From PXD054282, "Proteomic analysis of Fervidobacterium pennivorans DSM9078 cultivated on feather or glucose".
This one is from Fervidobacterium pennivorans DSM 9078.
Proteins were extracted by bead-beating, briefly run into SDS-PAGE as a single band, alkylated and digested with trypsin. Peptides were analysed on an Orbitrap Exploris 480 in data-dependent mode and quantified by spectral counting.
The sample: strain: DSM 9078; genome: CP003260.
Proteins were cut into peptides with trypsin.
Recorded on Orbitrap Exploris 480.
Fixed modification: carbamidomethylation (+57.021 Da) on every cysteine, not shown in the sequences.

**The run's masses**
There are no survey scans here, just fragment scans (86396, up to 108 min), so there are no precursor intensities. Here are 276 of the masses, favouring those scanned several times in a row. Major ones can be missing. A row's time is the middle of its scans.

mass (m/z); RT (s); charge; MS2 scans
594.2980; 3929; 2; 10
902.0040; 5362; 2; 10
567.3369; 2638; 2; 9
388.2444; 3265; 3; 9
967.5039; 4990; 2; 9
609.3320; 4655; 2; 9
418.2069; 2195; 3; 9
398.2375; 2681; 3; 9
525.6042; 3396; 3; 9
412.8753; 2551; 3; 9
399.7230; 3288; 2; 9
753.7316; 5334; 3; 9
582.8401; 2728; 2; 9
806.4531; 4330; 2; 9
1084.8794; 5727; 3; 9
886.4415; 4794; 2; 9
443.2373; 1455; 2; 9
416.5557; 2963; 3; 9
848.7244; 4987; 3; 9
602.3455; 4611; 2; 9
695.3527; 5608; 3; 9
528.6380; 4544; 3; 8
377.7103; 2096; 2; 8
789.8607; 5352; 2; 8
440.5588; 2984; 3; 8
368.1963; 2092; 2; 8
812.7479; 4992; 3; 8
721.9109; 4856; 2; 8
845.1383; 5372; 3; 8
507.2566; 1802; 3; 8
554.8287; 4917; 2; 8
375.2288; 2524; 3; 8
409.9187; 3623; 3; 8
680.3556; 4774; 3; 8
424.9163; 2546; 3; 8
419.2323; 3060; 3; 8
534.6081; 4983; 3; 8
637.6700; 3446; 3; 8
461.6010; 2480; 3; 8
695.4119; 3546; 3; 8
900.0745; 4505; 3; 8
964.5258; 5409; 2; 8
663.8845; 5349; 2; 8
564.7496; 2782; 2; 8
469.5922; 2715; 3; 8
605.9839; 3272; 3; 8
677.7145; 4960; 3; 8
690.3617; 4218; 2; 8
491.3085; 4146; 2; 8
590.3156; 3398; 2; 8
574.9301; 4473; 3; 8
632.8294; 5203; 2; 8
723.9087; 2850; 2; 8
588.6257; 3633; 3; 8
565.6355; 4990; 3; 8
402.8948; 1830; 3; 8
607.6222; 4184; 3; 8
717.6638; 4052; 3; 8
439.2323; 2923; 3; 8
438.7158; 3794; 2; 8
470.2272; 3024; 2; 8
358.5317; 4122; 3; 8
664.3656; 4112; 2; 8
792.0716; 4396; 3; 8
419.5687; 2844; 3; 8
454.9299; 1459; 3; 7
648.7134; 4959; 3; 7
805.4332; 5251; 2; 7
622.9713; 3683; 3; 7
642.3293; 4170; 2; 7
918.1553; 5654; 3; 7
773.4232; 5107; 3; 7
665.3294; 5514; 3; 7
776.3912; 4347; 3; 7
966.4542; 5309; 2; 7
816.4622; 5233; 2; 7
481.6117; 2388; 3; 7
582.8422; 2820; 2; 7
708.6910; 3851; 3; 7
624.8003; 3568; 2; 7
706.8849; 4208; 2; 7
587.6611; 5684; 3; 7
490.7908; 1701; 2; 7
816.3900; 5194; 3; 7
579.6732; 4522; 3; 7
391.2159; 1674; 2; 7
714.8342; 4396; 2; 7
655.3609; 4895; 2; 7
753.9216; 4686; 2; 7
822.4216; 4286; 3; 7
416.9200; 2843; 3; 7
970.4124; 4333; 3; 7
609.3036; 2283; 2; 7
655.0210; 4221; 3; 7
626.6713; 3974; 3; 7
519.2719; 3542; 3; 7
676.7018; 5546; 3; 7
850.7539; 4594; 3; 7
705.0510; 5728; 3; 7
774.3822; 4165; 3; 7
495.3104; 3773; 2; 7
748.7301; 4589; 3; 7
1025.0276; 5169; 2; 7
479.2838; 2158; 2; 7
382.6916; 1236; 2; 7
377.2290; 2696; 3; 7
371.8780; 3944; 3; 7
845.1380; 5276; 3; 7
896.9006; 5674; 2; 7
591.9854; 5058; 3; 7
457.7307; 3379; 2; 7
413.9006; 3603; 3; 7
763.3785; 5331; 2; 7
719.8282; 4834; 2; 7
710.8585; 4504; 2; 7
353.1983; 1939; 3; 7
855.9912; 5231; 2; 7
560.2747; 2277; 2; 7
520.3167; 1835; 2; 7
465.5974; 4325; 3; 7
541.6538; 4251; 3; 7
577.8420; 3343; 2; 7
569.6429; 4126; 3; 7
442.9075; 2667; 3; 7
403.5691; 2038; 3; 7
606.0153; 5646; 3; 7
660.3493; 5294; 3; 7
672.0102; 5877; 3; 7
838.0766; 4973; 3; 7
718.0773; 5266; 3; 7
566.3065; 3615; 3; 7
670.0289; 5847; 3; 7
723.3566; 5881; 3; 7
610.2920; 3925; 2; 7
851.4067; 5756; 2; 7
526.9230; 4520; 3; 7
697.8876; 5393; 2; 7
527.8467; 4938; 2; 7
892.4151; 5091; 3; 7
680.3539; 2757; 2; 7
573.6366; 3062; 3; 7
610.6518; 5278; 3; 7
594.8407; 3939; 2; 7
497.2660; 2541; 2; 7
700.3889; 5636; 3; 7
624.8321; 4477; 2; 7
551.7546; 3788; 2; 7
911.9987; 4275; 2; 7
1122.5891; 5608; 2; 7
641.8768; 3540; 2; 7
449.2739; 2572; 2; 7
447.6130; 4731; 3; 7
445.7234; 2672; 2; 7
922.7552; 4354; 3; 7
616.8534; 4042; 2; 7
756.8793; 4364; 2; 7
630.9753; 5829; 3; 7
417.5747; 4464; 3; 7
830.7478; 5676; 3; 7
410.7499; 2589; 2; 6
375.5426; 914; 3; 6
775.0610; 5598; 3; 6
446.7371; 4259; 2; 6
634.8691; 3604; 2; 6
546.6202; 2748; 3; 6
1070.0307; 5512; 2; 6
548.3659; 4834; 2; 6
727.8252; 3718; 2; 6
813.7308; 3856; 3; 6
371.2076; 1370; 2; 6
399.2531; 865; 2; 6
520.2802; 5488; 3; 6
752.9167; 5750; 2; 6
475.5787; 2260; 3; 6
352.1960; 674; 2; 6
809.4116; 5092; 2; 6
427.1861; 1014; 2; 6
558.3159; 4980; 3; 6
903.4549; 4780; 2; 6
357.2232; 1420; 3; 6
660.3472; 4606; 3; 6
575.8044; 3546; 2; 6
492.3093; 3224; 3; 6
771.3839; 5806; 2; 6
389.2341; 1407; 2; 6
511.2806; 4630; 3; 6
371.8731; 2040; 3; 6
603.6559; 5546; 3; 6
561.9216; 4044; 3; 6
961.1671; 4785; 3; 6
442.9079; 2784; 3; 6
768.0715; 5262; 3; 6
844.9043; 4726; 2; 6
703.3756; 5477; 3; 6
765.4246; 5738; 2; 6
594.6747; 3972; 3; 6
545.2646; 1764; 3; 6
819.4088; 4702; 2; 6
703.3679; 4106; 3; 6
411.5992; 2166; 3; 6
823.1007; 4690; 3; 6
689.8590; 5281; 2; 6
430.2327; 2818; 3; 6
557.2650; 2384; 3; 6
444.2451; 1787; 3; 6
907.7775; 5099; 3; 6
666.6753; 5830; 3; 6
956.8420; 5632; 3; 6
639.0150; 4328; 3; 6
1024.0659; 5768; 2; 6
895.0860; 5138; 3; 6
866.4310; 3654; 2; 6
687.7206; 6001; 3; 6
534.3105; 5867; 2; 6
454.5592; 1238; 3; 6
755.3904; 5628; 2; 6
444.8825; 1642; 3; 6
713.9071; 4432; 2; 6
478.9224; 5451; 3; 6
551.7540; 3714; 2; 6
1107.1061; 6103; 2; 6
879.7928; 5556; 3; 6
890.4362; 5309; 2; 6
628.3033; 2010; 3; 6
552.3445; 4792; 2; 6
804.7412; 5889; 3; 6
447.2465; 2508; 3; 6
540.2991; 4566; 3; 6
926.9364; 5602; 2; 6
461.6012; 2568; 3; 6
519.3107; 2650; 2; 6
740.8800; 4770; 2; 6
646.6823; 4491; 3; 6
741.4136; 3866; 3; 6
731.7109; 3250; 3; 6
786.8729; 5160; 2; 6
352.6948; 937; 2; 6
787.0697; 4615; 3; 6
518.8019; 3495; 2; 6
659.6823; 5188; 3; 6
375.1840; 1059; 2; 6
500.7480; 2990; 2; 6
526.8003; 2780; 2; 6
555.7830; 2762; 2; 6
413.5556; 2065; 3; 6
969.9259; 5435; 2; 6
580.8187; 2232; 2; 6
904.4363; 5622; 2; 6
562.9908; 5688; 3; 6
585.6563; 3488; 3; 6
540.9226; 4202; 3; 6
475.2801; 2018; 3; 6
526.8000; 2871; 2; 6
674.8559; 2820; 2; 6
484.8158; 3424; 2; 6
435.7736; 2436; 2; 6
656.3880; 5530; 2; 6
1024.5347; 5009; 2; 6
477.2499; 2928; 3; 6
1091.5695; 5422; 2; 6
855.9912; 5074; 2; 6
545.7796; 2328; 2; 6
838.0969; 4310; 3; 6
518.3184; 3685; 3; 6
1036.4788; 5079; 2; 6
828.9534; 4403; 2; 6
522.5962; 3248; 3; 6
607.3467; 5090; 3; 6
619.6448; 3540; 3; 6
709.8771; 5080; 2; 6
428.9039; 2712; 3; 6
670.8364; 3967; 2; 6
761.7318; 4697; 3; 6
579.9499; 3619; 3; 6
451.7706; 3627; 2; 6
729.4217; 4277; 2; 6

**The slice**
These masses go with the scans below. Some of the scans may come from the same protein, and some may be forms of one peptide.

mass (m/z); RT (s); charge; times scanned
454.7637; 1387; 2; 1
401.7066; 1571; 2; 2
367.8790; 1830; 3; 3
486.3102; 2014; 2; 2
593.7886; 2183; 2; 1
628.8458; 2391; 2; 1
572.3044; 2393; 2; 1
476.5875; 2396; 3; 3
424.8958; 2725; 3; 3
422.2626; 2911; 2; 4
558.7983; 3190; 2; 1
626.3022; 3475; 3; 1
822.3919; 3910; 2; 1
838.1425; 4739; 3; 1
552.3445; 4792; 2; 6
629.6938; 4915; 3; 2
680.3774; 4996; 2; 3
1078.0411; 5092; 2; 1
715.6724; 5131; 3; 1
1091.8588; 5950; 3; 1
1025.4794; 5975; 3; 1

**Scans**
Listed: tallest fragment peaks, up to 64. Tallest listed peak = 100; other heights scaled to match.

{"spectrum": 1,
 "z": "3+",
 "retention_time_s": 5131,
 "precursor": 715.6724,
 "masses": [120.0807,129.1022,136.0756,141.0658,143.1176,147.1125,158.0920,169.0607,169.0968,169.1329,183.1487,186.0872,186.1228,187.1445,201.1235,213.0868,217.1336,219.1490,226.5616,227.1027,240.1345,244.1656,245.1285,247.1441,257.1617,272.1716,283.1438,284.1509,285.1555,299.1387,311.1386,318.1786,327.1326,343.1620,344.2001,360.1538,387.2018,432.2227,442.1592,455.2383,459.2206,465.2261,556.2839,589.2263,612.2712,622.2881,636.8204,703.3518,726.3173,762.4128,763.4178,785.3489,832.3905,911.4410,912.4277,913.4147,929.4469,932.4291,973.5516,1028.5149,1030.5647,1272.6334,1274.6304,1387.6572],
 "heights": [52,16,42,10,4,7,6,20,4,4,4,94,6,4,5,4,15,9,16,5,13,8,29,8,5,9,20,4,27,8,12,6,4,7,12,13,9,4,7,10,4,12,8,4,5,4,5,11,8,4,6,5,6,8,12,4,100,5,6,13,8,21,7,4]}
Best hit: ANVFYYDPFVPEFTHNGK - almost certain
Explained peaks: 147.1125 = y1 +K, 318.1786 = y3 +NG, 455.2383 = y4 +H, 556.2839 = y5 +T, 703.3518 = y6 +F, 832.3905 = y7 +E, 929.4469 = y8 +P, 465.2261 = y8^2+, 1028.5149 = y9 +V, 1272.6334 = y11 +PF, 636.8204 = y11^2+, 1387.6572 = y12 +D, 186.0872 = b2 +AN, 285.1555 = b3 +V, 432.2227 = b4 +F, 129.1022 = y1-18, 186.1228 = y2-18, 911.4410 = y8-18, 912.4277 = y8-17, 169.0607 = b2-17, 158.0920 = a2, 257.1617 = a3, 213.0868 = internal DP, 217.1336 = internal PF-28, 219.1490 = internal VF-28, 227.1027 = internal PE, 245.1285 = internal PF, 247.1441 = internal VF, 283.1438 = internal FY-28, 299.1387 = internal YY-28, 311.1386 = internal FY, 327.1326 = internal YY, 360.1538 = internal DPF, 442.1592 = internal YYD, 459.2206 = internal DPFV, 589.2263 = internal FYYD, 726.3173 = internal PEFTHN, 120.0807 = immonium F, 136.0756 = immonium Y

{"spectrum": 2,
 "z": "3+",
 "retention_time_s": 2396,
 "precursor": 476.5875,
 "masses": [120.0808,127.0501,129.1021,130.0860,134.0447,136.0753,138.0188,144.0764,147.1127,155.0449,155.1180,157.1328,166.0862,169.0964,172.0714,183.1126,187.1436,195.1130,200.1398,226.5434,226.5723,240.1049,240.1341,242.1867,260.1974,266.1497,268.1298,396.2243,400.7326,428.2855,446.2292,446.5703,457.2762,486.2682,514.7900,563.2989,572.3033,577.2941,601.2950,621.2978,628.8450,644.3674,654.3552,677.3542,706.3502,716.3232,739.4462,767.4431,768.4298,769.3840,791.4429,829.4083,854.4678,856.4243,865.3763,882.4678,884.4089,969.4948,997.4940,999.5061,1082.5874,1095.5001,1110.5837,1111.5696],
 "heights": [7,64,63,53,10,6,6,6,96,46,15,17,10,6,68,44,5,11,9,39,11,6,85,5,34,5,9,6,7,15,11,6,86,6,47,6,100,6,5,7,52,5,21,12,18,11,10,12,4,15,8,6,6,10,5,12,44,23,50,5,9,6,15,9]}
Best hit: GNIDDLRESPALK - almost certain
Explained peaks: 147.1127 = y1 +K, 260.1974 = y2 +L, 428.2855 = y4 +PA, 400.7326 = y7^2+ +RES, 457.2762 = y8^2+ +L, 514.7900 = y9^2+ +D, 572.3033 = y10^2+ +D, 628.8450 = y11^2+ +I, 172.0714 = b2 +GN, 129.1021 = y1-18, 130.0860 = y1-17, 242.1867 = y2-18, 563.2989 = y10-18^2+, 677.3542 = y12-17^2+, 155.0449 = b2-17, 268.1298 = b3-17, 144.0764 = a2, 169.0964 = internal PA, 486.2682 = internal LRES

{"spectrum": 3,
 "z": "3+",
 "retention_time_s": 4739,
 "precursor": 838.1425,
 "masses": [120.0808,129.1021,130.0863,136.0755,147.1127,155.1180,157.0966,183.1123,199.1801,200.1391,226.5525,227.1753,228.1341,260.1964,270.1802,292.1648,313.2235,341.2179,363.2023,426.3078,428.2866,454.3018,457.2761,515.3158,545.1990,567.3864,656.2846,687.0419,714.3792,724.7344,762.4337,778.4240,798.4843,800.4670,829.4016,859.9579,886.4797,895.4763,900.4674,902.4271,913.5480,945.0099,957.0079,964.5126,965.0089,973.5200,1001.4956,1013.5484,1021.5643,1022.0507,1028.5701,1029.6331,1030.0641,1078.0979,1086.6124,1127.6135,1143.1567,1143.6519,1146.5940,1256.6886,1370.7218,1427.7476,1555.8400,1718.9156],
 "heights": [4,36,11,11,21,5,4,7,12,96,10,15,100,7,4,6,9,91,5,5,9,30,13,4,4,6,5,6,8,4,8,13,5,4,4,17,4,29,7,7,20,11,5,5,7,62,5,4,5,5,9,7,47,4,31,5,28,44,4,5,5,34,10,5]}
Against scan 2, this peptide measures about 1084.67 Da heavier. Shared peaks include that scan's y1, y2, y4 and y8^2+.
Best hit: NILLLGVAYKGNIDDLRESPALK - almost certain
Explained peaks: 147.1127 = y1 +K, 260.1964 = y2 +L, 428.2866 = y4 +PA, 515.3158 = y5 +S, 800.4670 = y7 +RE, 913.5480 = y8 +L, 457.2761 = y8^2+, 1028.5701 = y9 +D, 1256.6886 = y11 +ID, 1370.7218 = y12 +N, 1427.7476 = y13 +G, 714.3792 = y13^2+, 1555.8400 = y14 +K, 778.4240 = y14^2+, 1718.9156 = y15 +Y, 859.9579 = y15^2+, 895.4763 = y16^2+ +A, 945.0099 = y17^2+ +V, 973.5200 = y18^2+ +G, 1030.0641 = y19^2+ +L, 1086.6124 = y20^2+ +L, 724.7344 = y20^3+, 1143.1567 = y21^2+ +L, 762.4337 = y21^3+, 228.1341 = b2 +NI, 341.2179 = b3 +L, 454.3018 = b4 +L, 567.3864 = b5 +L, 129.1021 = y1-18, 130.0863 = y1-17, 964.5126 = y18-18^2+, 965.0089 = y18-17^2+, 1078.0979 = y20-17^2+, 200.1391 = a2, 313.2235 = a3, 426.3078 = a4, 157.0966 = internal GV, 199.1801 = internal IL-28, 227.1753 = internal IL, 270.1802 = internal LGV, 292.1648 = internal YK, 363.2023 = internal AYK, 136.0755 = immonium Y, 1143.6519 = y21^2+ isotope

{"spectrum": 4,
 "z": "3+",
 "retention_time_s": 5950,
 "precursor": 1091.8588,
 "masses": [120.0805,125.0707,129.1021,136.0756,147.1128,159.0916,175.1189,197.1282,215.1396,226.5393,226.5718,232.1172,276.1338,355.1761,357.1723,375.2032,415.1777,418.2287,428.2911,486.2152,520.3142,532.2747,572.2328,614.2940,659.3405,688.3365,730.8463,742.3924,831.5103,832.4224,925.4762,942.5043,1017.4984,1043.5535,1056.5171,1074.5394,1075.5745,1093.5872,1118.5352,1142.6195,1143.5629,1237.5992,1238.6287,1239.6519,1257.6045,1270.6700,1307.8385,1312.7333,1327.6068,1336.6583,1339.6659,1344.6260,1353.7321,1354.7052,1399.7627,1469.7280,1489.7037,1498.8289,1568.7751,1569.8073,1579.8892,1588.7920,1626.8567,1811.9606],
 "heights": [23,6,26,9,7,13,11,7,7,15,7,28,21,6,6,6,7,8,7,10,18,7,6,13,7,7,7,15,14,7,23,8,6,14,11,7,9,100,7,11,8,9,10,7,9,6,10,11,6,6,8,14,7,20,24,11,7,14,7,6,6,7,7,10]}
Best hit: AKEYDLHMMLVEVAGEISNSMPYYVVER - highly likely
Explained peaks: 175.1189 = y1 +R, 925.4762 = y7, 1056.5171 = y8 +M, 1344.6260 = y11 +SNS, 730.8463 = b12^2+, 1327.6068 = y11-17, 486.2152 = b8-17^2+, 136.0756 = immonium Y

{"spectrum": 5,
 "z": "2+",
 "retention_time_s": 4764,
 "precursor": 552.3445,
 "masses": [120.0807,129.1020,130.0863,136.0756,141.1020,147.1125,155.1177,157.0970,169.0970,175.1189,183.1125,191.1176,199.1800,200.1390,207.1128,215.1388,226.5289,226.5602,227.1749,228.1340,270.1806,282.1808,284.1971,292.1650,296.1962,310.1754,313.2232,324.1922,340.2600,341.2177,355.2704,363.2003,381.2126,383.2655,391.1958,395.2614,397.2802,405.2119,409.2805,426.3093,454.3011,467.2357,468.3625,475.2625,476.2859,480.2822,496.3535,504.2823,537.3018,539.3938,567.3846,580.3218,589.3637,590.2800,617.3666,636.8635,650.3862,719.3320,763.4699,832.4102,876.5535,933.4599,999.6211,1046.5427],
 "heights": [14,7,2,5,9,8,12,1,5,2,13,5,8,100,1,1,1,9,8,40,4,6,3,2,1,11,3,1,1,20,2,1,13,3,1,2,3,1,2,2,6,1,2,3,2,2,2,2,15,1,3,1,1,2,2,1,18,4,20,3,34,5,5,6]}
Compared with scan 3, this peptide measures about 1408.73 Da lighter. The peaks in common include that scan's b2, b3, b4, b5 and y1. Shifted by that mass: scan 3's y15 to 310.1754 (y2 here).
Best hit: NILLLGVAYK - almost certain
Explained peaks: 147.1125 = y1 +K, 310.1754 = y2 +Y, 381.2126 = y3 +A, 480.2822 = y4 +V, 537.3018 = y5 +G, 650.3862 = y6 +L, 763.4699 = y7 +L, 876.5535 = y8 +L, 228.1340 = b2 +NI, 341.2177 = b3 +L, 454.3011 = b4 +L, 567.3846 = b5 +L, 129.1020 = y1-18, 130.0863 = y1-17, 292.1650 = y2-18, 363.2003 = y3-18, 324.1922 = b3-17, 200.1390 = a2, 313.2232 = a3, 426.3093 = a4, 539.3938 = a5, 157.0970 = internal GV, 199.1800 = internal IL-28, 227.1749 = internal IL, 270.1806 = internal LGV, 284.1971 = internal LLG, 340.2600 = internal ILL, 383.2655 = internal LLGV, 391.1958 = internal GVAY, 397.2802 = internal LLLG, 136.0756 = immonium Y

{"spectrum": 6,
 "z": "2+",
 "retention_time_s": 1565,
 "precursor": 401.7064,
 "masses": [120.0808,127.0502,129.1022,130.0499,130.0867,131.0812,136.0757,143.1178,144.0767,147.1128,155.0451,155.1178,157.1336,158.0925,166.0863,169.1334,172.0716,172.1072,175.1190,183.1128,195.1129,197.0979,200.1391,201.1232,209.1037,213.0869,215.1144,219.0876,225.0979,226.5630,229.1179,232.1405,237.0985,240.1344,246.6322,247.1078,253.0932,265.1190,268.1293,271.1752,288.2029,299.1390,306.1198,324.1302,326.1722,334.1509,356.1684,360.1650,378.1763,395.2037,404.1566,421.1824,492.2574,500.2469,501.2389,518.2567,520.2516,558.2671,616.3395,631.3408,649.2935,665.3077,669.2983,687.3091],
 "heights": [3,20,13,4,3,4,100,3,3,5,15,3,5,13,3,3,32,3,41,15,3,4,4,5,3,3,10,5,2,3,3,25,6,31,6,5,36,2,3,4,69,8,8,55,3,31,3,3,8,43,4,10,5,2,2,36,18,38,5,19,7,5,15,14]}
Best hit: GNIDDLR - about even
Explained peaks: 175.1190 = y1 +R, 288.2029 = y2 +L, 518.2567 = y4 +DD, 631.3408 = y5 +I, 172.0716 = b2 +GN, 158.0925 = y1-17, 271.1752 = y2-17, 500.2469 = y4-18, 155.0451 = b2-17, 268.1293 = b3-17, 144.0767 = a2

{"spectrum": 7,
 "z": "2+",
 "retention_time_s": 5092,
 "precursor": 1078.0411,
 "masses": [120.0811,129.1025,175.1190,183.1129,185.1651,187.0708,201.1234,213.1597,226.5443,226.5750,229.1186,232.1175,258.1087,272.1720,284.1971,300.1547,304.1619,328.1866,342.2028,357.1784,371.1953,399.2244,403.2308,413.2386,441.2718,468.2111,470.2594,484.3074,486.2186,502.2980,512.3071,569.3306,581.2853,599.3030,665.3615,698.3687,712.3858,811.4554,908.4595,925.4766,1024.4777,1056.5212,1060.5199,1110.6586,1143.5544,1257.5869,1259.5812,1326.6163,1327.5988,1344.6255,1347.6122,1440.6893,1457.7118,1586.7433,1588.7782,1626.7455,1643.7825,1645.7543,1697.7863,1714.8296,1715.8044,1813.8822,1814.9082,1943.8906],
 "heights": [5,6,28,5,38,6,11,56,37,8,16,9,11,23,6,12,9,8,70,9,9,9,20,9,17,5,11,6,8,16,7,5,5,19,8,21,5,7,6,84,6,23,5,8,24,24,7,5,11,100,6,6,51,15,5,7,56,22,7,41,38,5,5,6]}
Compared with scan 4, the neutral mass is about 1118.49 Da lighter. Recurring here: scan 4's y1, y7, y8 and y11.
Best hit: LVEVAGEISNSMPYYVVER - almost certain
Explained peaks: 175.1190 = y1 +R, 304.1619 = y2 +E, 403.2308 = y3 +V, 502.2980 = y4 +V, 665.3615 = y5 +Y, 925.4766 = y7 +PY, 1056.5212 = y8 +M, 1143.5544 = y9 +S, 1257.5869 = y10 +N, 1344.6255 = y11 +S, 1457.7118 = y12 +I, 1586.7433 = y13 +E, 1643.7825 = y14 +G, 1813.8822 = y16 +VA, 213.1597 = b2 +LV, 342.2028 = b3 +E, 441.2718 = b4 +V, 512.3071 = b5 +A, 569.3306 = b6 +G, 698.3687 = b7 +E, 811.4554 = b8 +I, 908.4595 = y7-17, 1326.6163 = y11-18, 1327.5988 = y11-17, 1440.6893 = y12-17, 1626.7455 = y14-17, 1697.7863 = y15-17, 185.1651 = a2, 183.1129 = internal IS-18, 187.0708 = internal GE, 201.1234 = internal IS, 229.1186 = internal VE, 258.1087 = internal AGE, 300.1547 = internal EVA, 328.1866 = internal VEV, 357.1784 = internal EVAG, 371.1953 = internal AGEI, 399.2244 = internal VEVA

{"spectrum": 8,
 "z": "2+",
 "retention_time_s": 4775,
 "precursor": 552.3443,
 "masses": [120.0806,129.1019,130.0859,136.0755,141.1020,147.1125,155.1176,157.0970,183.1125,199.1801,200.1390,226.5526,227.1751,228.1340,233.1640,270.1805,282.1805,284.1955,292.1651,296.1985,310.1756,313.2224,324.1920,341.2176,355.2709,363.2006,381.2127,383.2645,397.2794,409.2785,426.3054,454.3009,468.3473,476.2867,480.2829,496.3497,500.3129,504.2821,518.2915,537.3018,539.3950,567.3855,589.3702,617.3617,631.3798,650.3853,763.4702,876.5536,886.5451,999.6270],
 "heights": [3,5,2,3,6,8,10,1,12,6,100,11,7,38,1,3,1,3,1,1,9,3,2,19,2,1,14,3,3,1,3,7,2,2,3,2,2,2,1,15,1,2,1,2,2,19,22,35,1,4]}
Same precursor as scan 5 and at about the same time. The peaks in common include scan 5's y1, y2, y3, y4, y5, y6, y7 and y8.
Best hit: NILLLGVAYK - almost certain
Explained peaks: 147.1125 = y1 +K, 310.1756 = y2 +Y, 381.2127 = y3 +A, 480.2829 = y4 +V, 537.3018 = y5 +G, 650.3853 = y6 +L, 763.4702 = y7 +L, 876.5536 = y8 +L, 228.1340 = b2 +NI, 341.2176 = b3 +L, 454.3009 = b4 +L, 567.3855 = b5 +L, 129.1019 = y1-18, 130.0859 = y1-17, 292.1651 = y2-18, 363.2006 = y3-18, 324.1920 = b3-17, 200.1390 = a2, 313.2224 = a3, 426.3054 = a4, 157.0970 = internal GV, 199.1801 = internal IL-28, 227.1751 = internal IL, 270.1805 = internal LGV, 284.1955 = internal LLG, 383.2645 = internal LLGV, 397.2794 = internal LLLG, 136.0755 = immonium Y

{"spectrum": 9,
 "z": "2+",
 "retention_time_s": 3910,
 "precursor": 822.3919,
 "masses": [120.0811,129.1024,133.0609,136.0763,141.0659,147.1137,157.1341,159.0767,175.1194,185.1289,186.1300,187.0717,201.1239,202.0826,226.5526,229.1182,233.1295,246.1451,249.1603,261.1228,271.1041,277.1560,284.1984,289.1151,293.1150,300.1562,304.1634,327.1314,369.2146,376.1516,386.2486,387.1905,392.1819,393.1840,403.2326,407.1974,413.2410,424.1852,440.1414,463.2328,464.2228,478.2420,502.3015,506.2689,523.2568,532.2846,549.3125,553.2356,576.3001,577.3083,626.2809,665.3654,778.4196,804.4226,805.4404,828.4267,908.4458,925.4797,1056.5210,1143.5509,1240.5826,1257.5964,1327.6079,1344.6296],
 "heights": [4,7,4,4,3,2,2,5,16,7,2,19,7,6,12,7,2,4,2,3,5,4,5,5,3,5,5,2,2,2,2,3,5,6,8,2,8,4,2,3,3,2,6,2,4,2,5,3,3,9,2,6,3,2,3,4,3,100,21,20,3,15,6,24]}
Compared with scan 7, the neutral mass is about 511.30 Da lighter. Recurring here: that scan's y3, y4, y5, y7, y8, y9, y10 and y11. Shifted by that mass: that scan's b7 to 187.0717 (b2 here), b8 to 300.1562 (b3 here).
Best hit: GEISNSMPYYVVER - almost certain
Explained peaks: 175.1194 = y1 +R, 304.1634 = y2 +E, 403.2326 = y3 +V, 502.3015 = y4 +V, 665.3654 = y5 +Y, 828.4267 = y6 +Y, 925.4797 = y7 +P, 1056.5210 = y8 +M, 1143.5509 = y9 +S, 1257.5964 = y10 +N, 1344.6296 = y11 +S, 187.0717 = b2 +GE, 300.1562 = b3 +I, 387.1905 = b4 +S, 908.4458 = y7-17, 1327.6079 = y11-17, 159.0767 = a2, 201.1239 = internal IS, 202.0826 = internal SN, 229.1182 = internal VE, 233.1295 = internal PY-28, 261.1228 = internal PY, 271.1041 = internal SNS-18, 289.1151 = internal SNS, 424.1852 = internal PYY, 523.2568 = internal PYYV, 136.0763 = immonium Y

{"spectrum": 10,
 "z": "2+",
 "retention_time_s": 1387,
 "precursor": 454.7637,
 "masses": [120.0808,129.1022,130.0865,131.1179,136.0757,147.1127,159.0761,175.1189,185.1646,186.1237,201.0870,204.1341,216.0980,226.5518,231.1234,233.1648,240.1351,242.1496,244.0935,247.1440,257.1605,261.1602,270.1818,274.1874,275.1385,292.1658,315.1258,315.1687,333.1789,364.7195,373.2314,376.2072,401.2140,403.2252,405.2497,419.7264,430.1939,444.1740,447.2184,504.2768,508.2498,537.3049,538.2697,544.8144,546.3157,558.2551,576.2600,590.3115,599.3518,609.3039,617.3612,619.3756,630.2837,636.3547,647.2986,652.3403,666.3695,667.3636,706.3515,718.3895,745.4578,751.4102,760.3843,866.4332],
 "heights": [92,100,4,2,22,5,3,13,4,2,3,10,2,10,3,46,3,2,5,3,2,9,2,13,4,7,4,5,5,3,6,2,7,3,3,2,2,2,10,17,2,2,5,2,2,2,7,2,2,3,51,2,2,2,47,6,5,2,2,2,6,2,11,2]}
Best hit: YKLTEVR - highly likely
Explained peaks: 175.1189 = y1 +R, 274.1874 = y2 +V, 504.2768 = y4 +TE, 617.3612 = y5 +L, 745.4578 = y6 +K, 373.2314 = y6^2+, 292.1658 = b2 +YK, 405.2497 = b3 +L, 257.1605 = y2-17, 599.3518 = y5-18, 364.7195 = y6-17^2+, 275.1385 = b2-17, 136.0757 = immonium Y
Another precursor seems to contribute: FLAENEGK/2 at m/z 454.23, with 147.1127 = y1, 204.1341 = y2, 261.1602 = b2, 333.1789 = y3, 447.2184 = y4, 576.2600 = y5, 647.2986 = y6, 760.3843 = y7

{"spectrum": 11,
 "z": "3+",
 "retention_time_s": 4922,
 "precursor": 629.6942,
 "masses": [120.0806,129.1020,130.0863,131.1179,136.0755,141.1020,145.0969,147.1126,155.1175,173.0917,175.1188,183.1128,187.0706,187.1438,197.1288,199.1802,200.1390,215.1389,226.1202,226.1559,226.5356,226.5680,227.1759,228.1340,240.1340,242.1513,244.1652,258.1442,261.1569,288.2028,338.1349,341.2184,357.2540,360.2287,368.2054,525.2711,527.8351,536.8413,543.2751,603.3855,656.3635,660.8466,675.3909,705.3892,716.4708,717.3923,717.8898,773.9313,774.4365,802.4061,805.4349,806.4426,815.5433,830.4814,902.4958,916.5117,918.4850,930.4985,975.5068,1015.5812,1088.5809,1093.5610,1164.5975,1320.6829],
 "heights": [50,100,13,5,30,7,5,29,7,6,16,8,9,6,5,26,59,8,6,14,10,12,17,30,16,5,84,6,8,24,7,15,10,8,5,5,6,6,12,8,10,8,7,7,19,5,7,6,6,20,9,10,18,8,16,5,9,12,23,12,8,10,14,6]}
Compared with scan 3, the neutral mass is about 625.34 Da lighter. Recurring here: scan 3's b2 and b3. Moved by the same mass: scan 3's y7 to 175.1188 (y1 here), y8 to 288.2028 (y2 here), y13 to 802.4061 (y7 here), y14 to 930.4985 (y8 here), y15 to 1093.5610 (y9 here).
Best hit: NILLLGVAYKGNIDDLR - almost certain
Explained peaks: 175.1188 = y1 +R, 288.2028 = y2 +L, 802.4061 = y7, 930.4985 = y8 +K, 1093.5610 = y9 +Y, 1164.5975 = y10 +A, 1320.6829 = y12 +GV, 660.8466 = y12^2+, 717.3923 = y13^2+ +L, 773.9313 = y14^2+ +L, 830.4814 = y15^2+ +L, 228.1340 = b2 +NI, 341.2184 = b3 +L, 200.1390 = a2, 136.0755 = immonium Y, 717.8898 = y13^2+ isotope, 774.4365 = y14^2+ isotope

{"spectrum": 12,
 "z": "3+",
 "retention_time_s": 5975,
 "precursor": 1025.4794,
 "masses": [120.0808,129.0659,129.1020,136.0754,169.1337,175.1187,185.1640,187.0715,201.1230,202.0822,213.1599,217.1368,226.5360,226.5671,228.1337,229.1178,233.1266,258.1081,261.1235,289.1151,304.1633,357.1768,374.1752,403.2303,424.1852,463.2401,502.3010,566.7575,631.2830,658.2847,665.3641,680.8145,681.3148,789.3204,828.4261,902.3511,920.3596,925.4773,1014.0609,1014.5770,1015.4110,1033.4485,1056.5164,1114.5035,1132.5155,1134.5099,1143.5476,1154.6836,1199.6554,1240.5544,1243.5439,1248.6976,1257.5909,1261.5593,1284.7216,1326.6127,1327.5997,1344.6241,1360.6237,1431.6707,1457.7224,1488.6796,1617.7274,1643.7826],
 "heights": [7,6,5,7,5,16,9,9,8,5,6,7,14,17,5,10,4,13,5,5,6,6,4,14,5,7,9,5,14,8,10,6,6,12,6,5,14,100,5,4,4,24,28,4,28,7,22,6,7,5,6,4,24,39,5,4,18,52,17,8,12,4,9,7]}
Compared with scan 4, this peptide measures about 199.14 Da lighter. Shared peaks include scan 4's y1, y7, y8 and y11. Moved by the same mass, divided by the ion's charge: that scan's b12^2+ to 631.2830 (b10^2+ here).
Best hit: EYDLHMMLVEVAGEISNSMPYYVVER - almost certain
Explained peaks: 175.1187 = y1 +R, 304.1633 = y2 +E, 403.2303 = y3 +V, 502.3010 = y4 +V, 665.3641 = y5 +Y, 828.4261 = y6 +Y, 925.4773 = y7 +P, 463.2401 = y7^2+, 1056.5164 = y8 +M, 1143.5476 = y9 +S, 1257.5909 = y10 +N, 1344.6241 = y11 +S, 1457.7224 = y12 +I, 1643.7826 = y14 +GE, 658.2847 = b5, 789.3204 = b6 +M, 920.3596 = b7 +M, 1033.4485 = b8 +L, 1132.5155 = b9 +V, 566.7575 = b9^2+, 1261.5593 = b10 +E, 631.2830 = b10^2+, 1360.6237 = b11 +V, 680.8145 = b11^2+, 1431.6707 = b12 +A, 1488.6796 = b13 +G, 1617.7274 = b14 +E, 1240.5544 = y10-17, 1326.6127 = y11-18, 1327.5997 = y11-17, 902.3511 = b7-18, 1114.5035 = b9-18, 1243.5439 = b10-18, 129.0659 = internal AG, 185.1640 = internal LV-28, 187.0715 = internal GE, 201.1230 = internal IS, 202.0822 = internal SN, 213.1599 = internal LV, 228.1337 = internal VAG, 229.1178 = internal DL, 233.1266 = internal PY-28, 258.1081 = internal AGE, 261.1235 = internal PY, 289.1151 = internal SNS, 357.1768 = internal EVAG, 424.1852 = internal PYY, 136.0754 = immonium Y, 681.3148 = b11^2+ isotope

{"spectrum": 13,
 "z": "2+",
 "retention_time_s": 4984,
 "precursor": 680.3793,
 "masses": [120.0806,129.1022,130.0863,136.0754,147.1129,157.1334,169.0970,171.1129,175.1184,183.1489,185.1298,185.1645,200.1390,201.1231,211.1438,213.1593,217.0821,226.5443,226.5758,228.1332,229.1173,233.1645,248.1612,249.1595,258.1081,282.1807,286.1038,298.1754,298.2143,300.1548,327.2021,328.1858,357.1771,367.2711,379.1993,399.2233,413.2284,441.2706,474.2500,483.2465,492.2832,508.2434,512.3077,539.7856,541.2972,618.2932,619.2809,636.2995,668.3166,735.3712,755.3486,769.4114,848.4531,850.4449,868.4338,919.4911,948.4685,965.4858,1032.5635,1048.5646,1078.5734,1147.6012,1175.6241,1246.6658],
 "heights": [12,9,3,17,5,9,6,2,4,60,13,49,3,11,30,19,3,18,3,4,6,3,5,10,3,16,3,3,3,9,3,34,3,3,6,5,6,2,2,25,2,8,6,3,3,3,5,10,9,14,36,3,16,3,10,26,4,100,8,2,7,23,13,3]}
Best hit: LVN(deam)IALVQEMTK - almost certain
Explained peaks: 147.1129 = y1 +K, 248.1612 = y2 +T, 379.1993 = y3 +M, 508.2434 = y4 +E, 636.2995 = y5 +Q, 735.3712 = y6 +V, 848.4531 = y7 +L, 919.4911 = y8 +A, 1147.6012 = y10 +N(deam)I, 1246.6658 = y11 +V, 213.1593 = b2 +LV, 328.1858 = b3 +N(deam), 441.2706 = b4 +I, 512.3077 = b5 +A, 129.1022 = y1-18, 130.0863 = y1-17, 618.2932 = y5-18, 619.2809 = y5-17, 185.1645 = a2, 298.2143 = internal IAL, 300.1548 = internal N(deam)IA, 357.1771 = internal VQE, 399.2233 = internal VN(deam)IA

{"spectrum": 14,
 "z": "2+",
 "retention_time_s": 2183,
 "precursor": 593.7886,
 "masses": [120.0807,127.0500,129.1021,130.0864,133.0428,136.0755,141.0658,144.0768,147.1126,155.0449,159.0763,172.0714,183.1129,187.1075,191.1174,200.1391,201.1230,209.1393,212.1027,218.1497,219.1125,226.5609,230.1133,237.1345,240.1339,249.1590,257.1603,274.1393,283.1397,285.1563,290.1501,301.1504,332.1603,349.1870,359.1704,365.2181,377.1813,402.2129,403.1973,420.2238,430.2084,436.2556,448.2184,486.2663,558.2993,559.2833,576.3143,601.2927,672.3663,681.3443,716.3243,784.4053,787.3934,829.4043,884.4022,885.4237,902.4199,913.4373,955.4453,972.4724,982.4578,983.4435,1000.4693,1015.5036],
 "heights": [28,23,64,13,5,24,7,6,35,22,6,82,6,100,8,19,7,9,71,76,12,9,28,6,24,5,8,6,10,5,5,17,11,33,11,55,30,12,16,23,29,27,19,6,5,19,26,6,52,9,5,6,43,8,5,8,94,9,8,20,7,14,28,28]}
Best hit: GNIDDLRESPA - almost certain
Explained peaks: 187.1075 = y2 +PA, 274.1393 = y3 +S, 559.2833 = y5 +RE, 672.3663 = y6 +L, 787.3934 = y7 +D, 902.4199 = y8 +D, 1015.5036 = y9 +I, 172.0714 = b2 +GN, 285.1563 = b3 +I, 913.4373 = b8, 1000.4693 = b9 +S, 884.4022 = y8-18, 155.0449 = b2-17, 448.2184 = b8-18^2+, 982.4578 = b9-18, 983.4435 = b9-17, 144.0768 = a2, 257.1603 = a3, 972.4724 = a9, 486.2663 = internal LRES

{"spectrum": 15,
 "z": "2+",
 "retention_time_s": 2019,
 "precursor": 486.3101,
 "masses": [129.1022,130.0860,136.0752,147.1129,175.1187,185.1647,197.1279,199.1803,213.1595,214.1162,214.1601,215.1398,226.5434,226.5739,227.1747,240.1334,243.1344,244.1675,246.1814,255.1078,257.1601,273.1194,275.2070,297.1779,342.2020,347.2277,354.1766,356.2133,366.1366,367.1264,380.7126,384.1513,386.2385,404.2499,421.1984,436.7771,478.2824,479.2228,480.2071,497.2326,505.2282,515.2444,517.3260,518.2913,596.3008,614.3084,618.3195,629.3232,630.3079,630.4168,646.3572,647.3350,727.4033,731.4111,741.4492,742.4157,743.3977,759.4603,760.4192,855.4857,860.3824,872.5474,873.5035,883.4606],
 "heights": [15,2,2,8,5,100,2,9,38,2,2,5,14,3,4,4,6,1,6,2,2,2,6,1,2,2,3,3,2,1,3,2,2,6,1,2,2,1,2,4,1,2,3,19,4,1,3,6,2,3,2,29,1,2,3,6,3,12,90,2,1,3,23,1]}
Best hit: VIEILEKK - almost certain
Explained peaks: 147.1129 = y1 +K, 275.2070 = y2 +K, 404.2499 = y3 +E, 630.4168 = y5 +IL, 759.4603 = y6 +E, 872.5474 = y7 +I, 436.7771 = y7^2+, 213.1595 = b2 +VI, 342.2020 = b3 +E, 129.1022 = y1-18, 130.0860 = y1-17, 386.2385 = y3-18, 741.4492 = y6-18, 185.1647 = a2
Another precursor seems to contribute: VLLENGTVK/2 at m/z 486.79, with 246.1814 = y2, 347.2277 = y3, 518.2913 = y5, 647.3350 = y6, 760.4192 = y7, 873.5035 = y8

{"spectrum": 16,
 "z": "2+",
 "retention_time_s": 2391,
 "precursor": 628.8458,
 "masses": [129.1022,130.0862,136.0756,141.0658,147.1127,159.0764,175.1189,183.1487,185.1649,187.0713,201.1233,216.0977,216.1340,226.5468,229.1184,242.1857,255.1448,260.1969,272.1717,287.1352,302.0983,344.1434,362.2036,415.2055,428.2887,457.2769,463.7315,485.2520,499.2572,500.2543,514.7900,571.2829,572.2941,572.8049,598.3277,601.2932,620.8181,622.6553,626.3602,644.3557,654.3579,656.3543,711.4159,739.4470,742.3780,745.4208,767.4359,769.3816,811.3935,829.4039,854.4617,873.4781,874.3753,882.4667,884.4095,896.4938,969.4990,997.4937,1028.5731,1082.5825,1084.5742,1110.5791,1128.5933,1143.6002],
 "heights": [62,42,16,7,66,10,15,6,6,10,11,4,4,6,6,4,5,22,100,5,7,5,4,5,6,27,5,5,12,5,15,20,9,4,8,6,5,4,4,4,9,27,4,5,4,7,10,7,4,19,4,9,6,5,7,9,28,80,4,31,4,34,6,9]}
Against scan 2, this peptide measures about 171.06 Da lighter. Shared peaks include scan 2's y1, y2, y4, y8^2+ and y9^2+.
Best hit: IDDLRESPALK - almost certain
Explained peaks: 147.1127 = y1 +K, 260.1969 = y2 +L, 428.2887 = y4 +PA, 644.3557 = y6 +ES, 457.2769 = y8^2+ +LR, 1028.5731 = y9 +D, 514.7900 = y9^2+, 1143.6002 = y10 +D, 229.1184 = b2 +ID, 344.1434 = b3 +D, 742.3780 = b6 +LRE, 829.4039 = b7 +S, 415.2055 = b7^2+, 463.7315 = b8^2+ +P, 997.4937 = b9 +A, 1110.5791 = b10 +L, 129.1022 = y1-18, 130.0862 = y1-17, 242.1857 = y2-18, 811.3935 = b7-18, 201.1233 = a2, 969.4990 = a9, 1082.5825 = a10

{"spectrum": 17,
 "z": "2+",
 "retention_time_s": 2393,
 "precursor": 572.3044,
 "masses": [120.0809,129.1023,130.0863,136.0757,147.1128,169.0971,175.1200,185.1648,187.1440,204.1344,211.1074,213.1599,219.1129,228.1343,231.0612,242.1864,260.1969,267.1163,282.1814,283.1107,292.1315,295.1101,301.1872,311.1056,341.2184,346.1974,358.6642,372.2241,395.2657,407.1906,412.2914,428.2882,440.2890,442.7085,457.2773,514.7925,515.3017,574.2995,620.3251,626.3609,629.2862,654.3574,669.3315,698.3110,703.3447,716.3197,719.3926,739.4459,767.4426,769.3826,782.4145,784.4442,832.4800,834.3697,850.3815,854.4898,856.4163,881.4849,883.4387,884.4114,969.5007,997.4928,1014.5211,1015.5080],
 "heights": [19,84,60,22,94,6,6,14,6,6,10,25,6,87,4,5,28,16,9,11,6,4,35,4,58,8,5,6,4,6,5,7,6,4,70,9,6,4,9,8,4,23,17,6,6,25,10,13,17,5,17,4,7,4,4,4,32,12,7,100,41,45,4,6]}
Relative to scan 16, this peptide measures about 113.08 Da lighter. Recurring here: scan 16's y1, y2, y4, y8^2+ and y9^2+. Shifted by that mass, divided by the ion's charge: scan 16's b3 to 231.0612 (b2 here), b6 to 629.2862 (b5 here), b7 to 716.3197 (b6 here), b7^2+ to 358.6642 (b6^2+ here), b8^2+ to 407.1906 (b7^2+ here).
Best hit: DDLRESPALK - almost certain
Explained peaks: 147.1128 = y1 +K, 260.1969 = y2 +L, 428.2882 = y4 +PA, 457.2773 = y8^2+, 514.7925 = y9^2+ +D, 231.0612 = b2 +DD, 629.2862 = b5 +LRE, 716.3197 = b6 +S, 358.6642 = b6^2+, 407.1906 = b7^2+ +P, 884.4114 = b8 +A, 442.7085 = b8^2+, 997.4928 = b9 +L, 129.1023 = y1-18, 130.0863 = y1-17, 242.1864 = y2-18, 698.3110 = b6-18, 856.4163 = a8, 969.5007 = a9, 282.1814 = internal PAL

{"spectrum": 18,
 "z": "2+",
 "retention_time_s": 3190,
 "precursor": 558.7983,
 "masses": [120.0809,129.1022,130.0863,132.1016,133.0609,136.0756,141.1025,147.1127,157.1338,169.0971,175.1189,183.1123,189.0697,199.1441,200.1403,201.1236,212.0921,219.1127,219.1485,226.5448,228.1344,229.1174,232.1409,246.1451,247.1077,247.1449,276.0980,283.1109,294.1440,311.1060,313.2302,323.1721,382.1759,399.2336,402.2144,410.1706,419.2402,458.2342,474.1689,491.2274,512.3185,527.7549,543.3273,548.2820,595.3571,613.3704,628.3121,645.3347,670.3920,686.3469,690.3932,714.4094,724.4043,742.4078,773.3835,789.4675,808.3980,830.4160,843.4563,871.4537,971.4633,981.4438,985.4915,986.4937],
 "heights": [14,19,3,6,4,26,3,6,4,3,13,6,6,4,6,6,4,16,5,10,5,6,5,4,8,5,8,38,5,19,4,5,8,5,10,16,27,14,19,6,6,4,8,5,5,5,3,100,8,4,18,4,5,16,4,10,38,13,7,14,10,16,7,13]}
Best hit: RIELTEENL - highly likely
Explained peaks: 132.1016 = y1 +L, 246.1451 = y2 +N, 399.2336 = b3 +RIE, 512.3185 = b4 +L, 613.3704 = b5 +T, 742.4078 = b6 +E, 871.4537 = b7 +E, 985.4915 = b8 +N, 228.1344 = y2-18, 229.1174 = y2-17, 595.3571 = b5-18, 724.4043 = b6-18, 714.4094 = a6, 843.4563 = a7

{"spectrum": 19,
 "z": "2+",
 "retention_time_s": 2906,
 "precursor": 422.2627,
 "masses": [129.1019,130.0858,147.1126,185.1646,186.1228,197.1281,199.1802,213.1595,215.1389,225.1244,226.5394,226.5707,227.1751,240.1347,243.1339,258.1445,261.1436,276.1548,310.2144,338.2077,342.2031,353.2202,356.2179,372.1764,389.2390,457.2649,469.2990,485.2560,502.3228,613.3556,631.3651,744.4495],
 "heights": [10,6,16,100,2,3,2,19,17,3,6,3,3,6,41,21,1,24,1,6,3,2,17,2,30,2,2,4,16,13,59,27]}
Best hit: VIEILEK - about even; alternatively VIELIEK - about even
These differ only by I and L, which have the same mass.
Explained peaks, assuming the first: 147.1126 = y1 +K, 276.1548 = y2 +E, 389.2390 = y3 +L, 502.3228 = y4 +I, 631.3651 = y5 +E, 744.4495 = y6 +I, 213.1595 = b2 +VI, 342.2031 = b3 +E, 129.1019 = y1-18, 130.0858 = y1-17, 258.1445 = y2-18, 613.3556 = y5-18, 185.1646 = a2, 199.1802 = internal IL-28, 215.1389 = internal IE-28, 225.1244 = internal IE-18, 227.1751 = internal IL, 243.1339 = internal IE, 338.2077 = internal IEI-18, 356.2179 = internal IEI, 469.2990 = internal IEIL

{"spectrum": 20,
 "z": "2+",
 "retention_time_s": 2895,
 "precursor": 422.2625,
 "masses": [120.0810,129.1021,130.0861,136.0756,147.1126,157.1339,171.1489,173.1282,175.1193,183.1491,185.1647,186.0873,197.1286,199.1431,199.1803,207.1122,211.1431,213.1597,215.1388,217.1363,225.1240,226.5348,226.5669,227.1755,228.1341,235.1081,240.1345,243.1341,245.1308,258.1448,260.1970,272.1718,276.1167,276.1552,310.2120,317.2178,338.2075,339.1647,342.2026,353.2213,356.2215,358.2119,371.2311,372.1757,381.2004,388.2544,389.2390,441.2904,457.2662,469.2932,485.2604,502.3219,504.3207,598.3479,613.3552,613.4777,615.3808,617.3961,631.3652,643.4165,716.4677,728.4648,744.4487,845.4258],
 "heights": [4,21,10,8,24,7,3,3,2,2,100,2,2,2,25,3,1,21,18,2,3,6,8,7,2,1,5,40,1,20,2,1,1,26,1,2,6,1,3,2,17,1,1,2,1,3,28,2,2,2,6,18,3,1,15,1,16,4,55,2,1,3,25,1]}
Best hit: VIEILEK - about even; alternatively VIELIEK - about even
These differ only by I and L, which have the same mass.
Explained peaks, assuming the first: 147.1126 = y1 +K, 276.1552 = y2 +E, 389.2390 = y3 +L, 502.3219 = y4 +I, 631.3652 = y5 +E, 744.4487 = y6 +I, 213.1597 = b2 +VI, 342.2026 = b3 +E, 129.1021 = y1-18, 130.0861 = y1-17, 258.1448 = y2-18, 371.2311 = y3-18, 613.3552 = y5-18, 185.1647 = a2, 199.1803 = internal IL-28, 215.1388 = internal IE-28, 225.1240 = internal IE-18, 227.1755 = internal IL, 243.1341 = internal IE, 485.2604 = internal EILE

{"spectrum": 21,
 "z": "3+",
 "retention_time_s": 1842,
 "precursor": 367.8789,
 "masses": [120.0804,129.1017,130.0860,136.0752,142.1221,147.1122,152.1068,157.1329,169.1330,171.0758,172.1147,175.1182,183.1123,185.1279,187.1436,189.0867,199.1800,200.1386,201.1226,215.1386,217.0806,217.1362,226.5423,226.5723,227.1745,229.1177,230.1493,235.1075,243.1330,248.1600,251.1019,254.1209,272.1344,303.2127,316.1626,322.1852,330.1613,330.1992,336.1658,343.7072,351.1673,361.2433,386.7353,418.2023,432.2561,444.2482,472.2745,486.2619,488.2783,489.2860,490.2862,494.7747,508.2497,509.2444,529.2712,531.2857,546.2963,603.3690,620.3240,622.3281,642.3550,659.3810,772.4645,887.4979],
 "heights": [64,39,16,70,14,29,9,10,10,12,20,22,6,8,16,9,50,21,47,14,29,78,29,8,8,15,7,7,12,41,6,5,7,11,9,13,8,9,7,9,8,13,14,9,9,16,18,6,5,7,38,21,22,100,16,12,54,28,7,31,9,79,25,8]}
Best hit: LTDILNERK - almost certain
Explained peaks: 147.1122 = y1 +K, 303.2127 = y2 +R, 432.2561 = y3 +E, 546.2963 = y4 +N, 659.3810 = y5 +L, 330.1992 = y5^2+, 772.4645 = y6 +I, 386.7353 = y6^2+, 887.4979 = y7 +D, 444.2482 = y7^2+, 494.7747 = y8^2+ +T, 215.1386 = b2 +LT, 330.1613 = b3 +D, 129.1017 = y1-18, 130.0860 = y1-17, 529.2712 = y4-17, 642.3550 = y5-17, 486.2619 = y8-17^2+, 187.1436 = a2

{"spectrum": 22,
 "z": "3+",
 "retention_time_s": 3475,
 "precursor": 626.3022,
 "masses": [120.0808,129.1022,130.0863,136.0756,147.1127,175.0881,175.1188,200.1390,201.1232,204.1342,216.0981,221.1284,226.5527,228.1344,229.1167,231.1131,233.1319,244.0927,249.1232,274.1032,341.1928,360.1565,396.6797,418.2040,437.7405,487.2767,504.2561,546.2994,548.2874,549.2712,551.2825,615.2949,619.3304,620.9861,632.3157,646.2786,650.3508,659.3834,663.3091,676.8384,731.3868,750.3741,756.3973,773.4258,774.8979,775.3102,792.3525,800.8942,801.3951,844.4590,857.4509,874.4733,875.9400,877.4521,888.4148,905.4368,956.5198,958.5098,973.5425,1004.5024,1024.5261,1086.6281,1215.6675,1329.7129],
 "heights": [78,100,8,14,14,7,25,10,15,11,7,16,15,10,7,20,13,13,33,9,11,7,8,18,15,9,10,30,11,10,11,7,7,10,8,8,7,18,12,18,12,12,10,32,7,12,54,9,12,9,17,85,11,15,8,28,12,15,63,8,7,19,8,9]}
Best hit: EFTFDAAHNLVQYHGK - almost certain
Explained peaks: 147.1127 = y1 +K, 204.1342 = y2 +G, 341.1928 = y3 +H, 504.2561 = y4 +Y, 632.3157 = y5 +Q, 731.3868 = y6 +V, 844.4590 = y7 +L, 958.5098 = y8 +N, 548.2874 = y9^2+ +H, 619.3304 = y11^2+ +AA, 676.8384 = y12^2+ +D, 750.3741 = y13^2+ +F, 800.8942 = y14^2+ +T, 129.1022 = y1-18, 130.0863 = y1-17, 360.1565 = b3-18, 249.1232 = a2, 120.0808 = immonium F, 136.0756 = immonium Y, 801.3951 = y14^2+ isotope
Another precursor seems to contribute: KSDAFNEIVTNLKNER/3 at m/z 626.66, with 175.1188 = y1, 418.2040 = y3, 546.2994 = y4, 659.3834 = y5, 663.3091 = b6, 773.4258 = y6, 792.3525 = b7, 874.4733 = y7, 905.4368 = b8, 973.5425 = y8, 1004.5024 = b9, 1086.6281 = y9, 1215.6675 = y10, 1329.7129 = y11

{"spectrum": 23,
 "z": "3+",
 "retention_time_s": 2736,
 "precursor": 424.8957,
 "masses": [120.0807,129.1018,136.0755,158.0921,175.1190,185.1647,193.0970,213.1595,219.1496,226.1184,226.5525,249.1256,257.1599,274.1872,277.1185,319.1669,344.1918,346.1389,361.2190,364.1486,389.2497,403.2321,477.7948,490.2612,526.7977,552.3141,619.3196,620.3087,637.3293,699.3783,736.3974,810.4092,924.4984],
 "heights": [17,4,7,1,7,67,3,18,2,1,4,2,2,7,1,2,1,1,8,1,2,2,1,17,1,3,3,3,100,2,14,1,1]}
Best hit: no reliable match

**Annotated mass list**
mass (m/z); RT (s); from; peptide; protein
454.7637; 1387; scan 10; YKLTEVR; 6-carboxy-5,6,7,8-tetrahydropterin synthase (H9UF07)
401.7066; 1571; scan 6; GNIDDLR (uncertain); Nucleotide sugar dehydrogenase (H9U9Q9), if the peptide is right
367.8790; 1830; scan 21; LTDILNERK; Nucleotide sugar dehydrogenase (H9U9Q9)
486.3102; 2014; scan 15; VIEILEKK; Nucleotide sugar dehydrogenase (H9U9Q9)
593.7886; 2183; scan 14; GNIDDLRESPA; Nucleotide sugar dehydrogenase (H9U9Q9)
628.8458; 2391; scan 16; IDDLRESPALK; Nucleotide sugar dehydrogenase (H9U9Q9)
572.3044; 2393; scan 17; DDLRESPALK; Nucleotide sugar dehydrogenase (H9U9Q9)
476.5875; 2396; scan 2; GNIDDLRESPALK; Nucleotide sugar dehydrogenase (H9U9Q9)
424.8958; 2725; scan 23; unassigned; -
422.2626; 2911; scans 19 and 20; VIEILEK (I or L uncertain); Nucleotide sugar dehydrogenase (H9U9Q9)
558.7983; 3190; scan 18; RIELTEENL; Nucleotide sugar dehydrogenase (H9U9Q9)
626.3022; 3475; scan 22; EFTFDAAHNLVQYHGK; 6-carboxy-5,6,7,8-tetrahydropterin synthase (H9UF07)
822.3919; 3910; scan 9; GEISNSMPYYVVER; Nucleotide sugar dehydrogenase (H9U9Q9)
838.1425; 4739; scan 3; NILLLGVAYKGNIDDLRESPALK; Nucleotide sugar dehydrogenase (H9U9Q9)
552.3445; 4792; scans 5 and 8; NILLLGVAYK; Nucleotide sugar dehydrogenase (H9U9Q9)
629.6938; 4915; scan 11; NILLLGVAYKGNIDDLR; Nucleotide sugar dehydrogenase (H9U9Q9)
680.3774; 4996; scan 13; LVN(deam)IALVQEMTK; Nucleotide sugar dehydrogenase (H9U9Q9)
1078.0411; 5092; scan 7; LVEVAGEISNSMPYYVVER; Nucleotide sugar dehydrogenase (H9U9Q9)
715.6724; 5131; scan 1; ANVFYYDPFVPEFTHNGK; Nucleotide sugar dehydrogenase (H9U9Q9)
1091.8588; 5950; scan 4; AKEYDLHMMLVEVAGEISNSMPYYVVER; Nucleotide sugar dehydrogenase (H9U9Q9)
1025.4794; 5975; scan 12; EYDLHMMLVEVAGEISNSMPYYVVER; Nucleotide sugar dehydrogenase (H9U9Q9)

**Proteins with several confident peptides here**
- Scans 1, 2, 3, 4, 5, 7, 8, 9, 11, 12, 13, 14, 15, 16, 17, 18, 19, 20 and 21: 17 peptides of Nucleotide sugar dehydrogenase (Ferpe_0090, H9U9Q9). These scans cover residues 224-235, 283-319, 326-356, 358-375 and 379-387 of its 432 residues. Scan 6 may belong here too.
- Scans 10 and 22: 2 peptides of 6-carboxy-5,6,7,8-tetrahydropterin synthase (Ferpe_2054, H9UF07). These scans cover residues 7-22 and 99-105 of its 119 residues.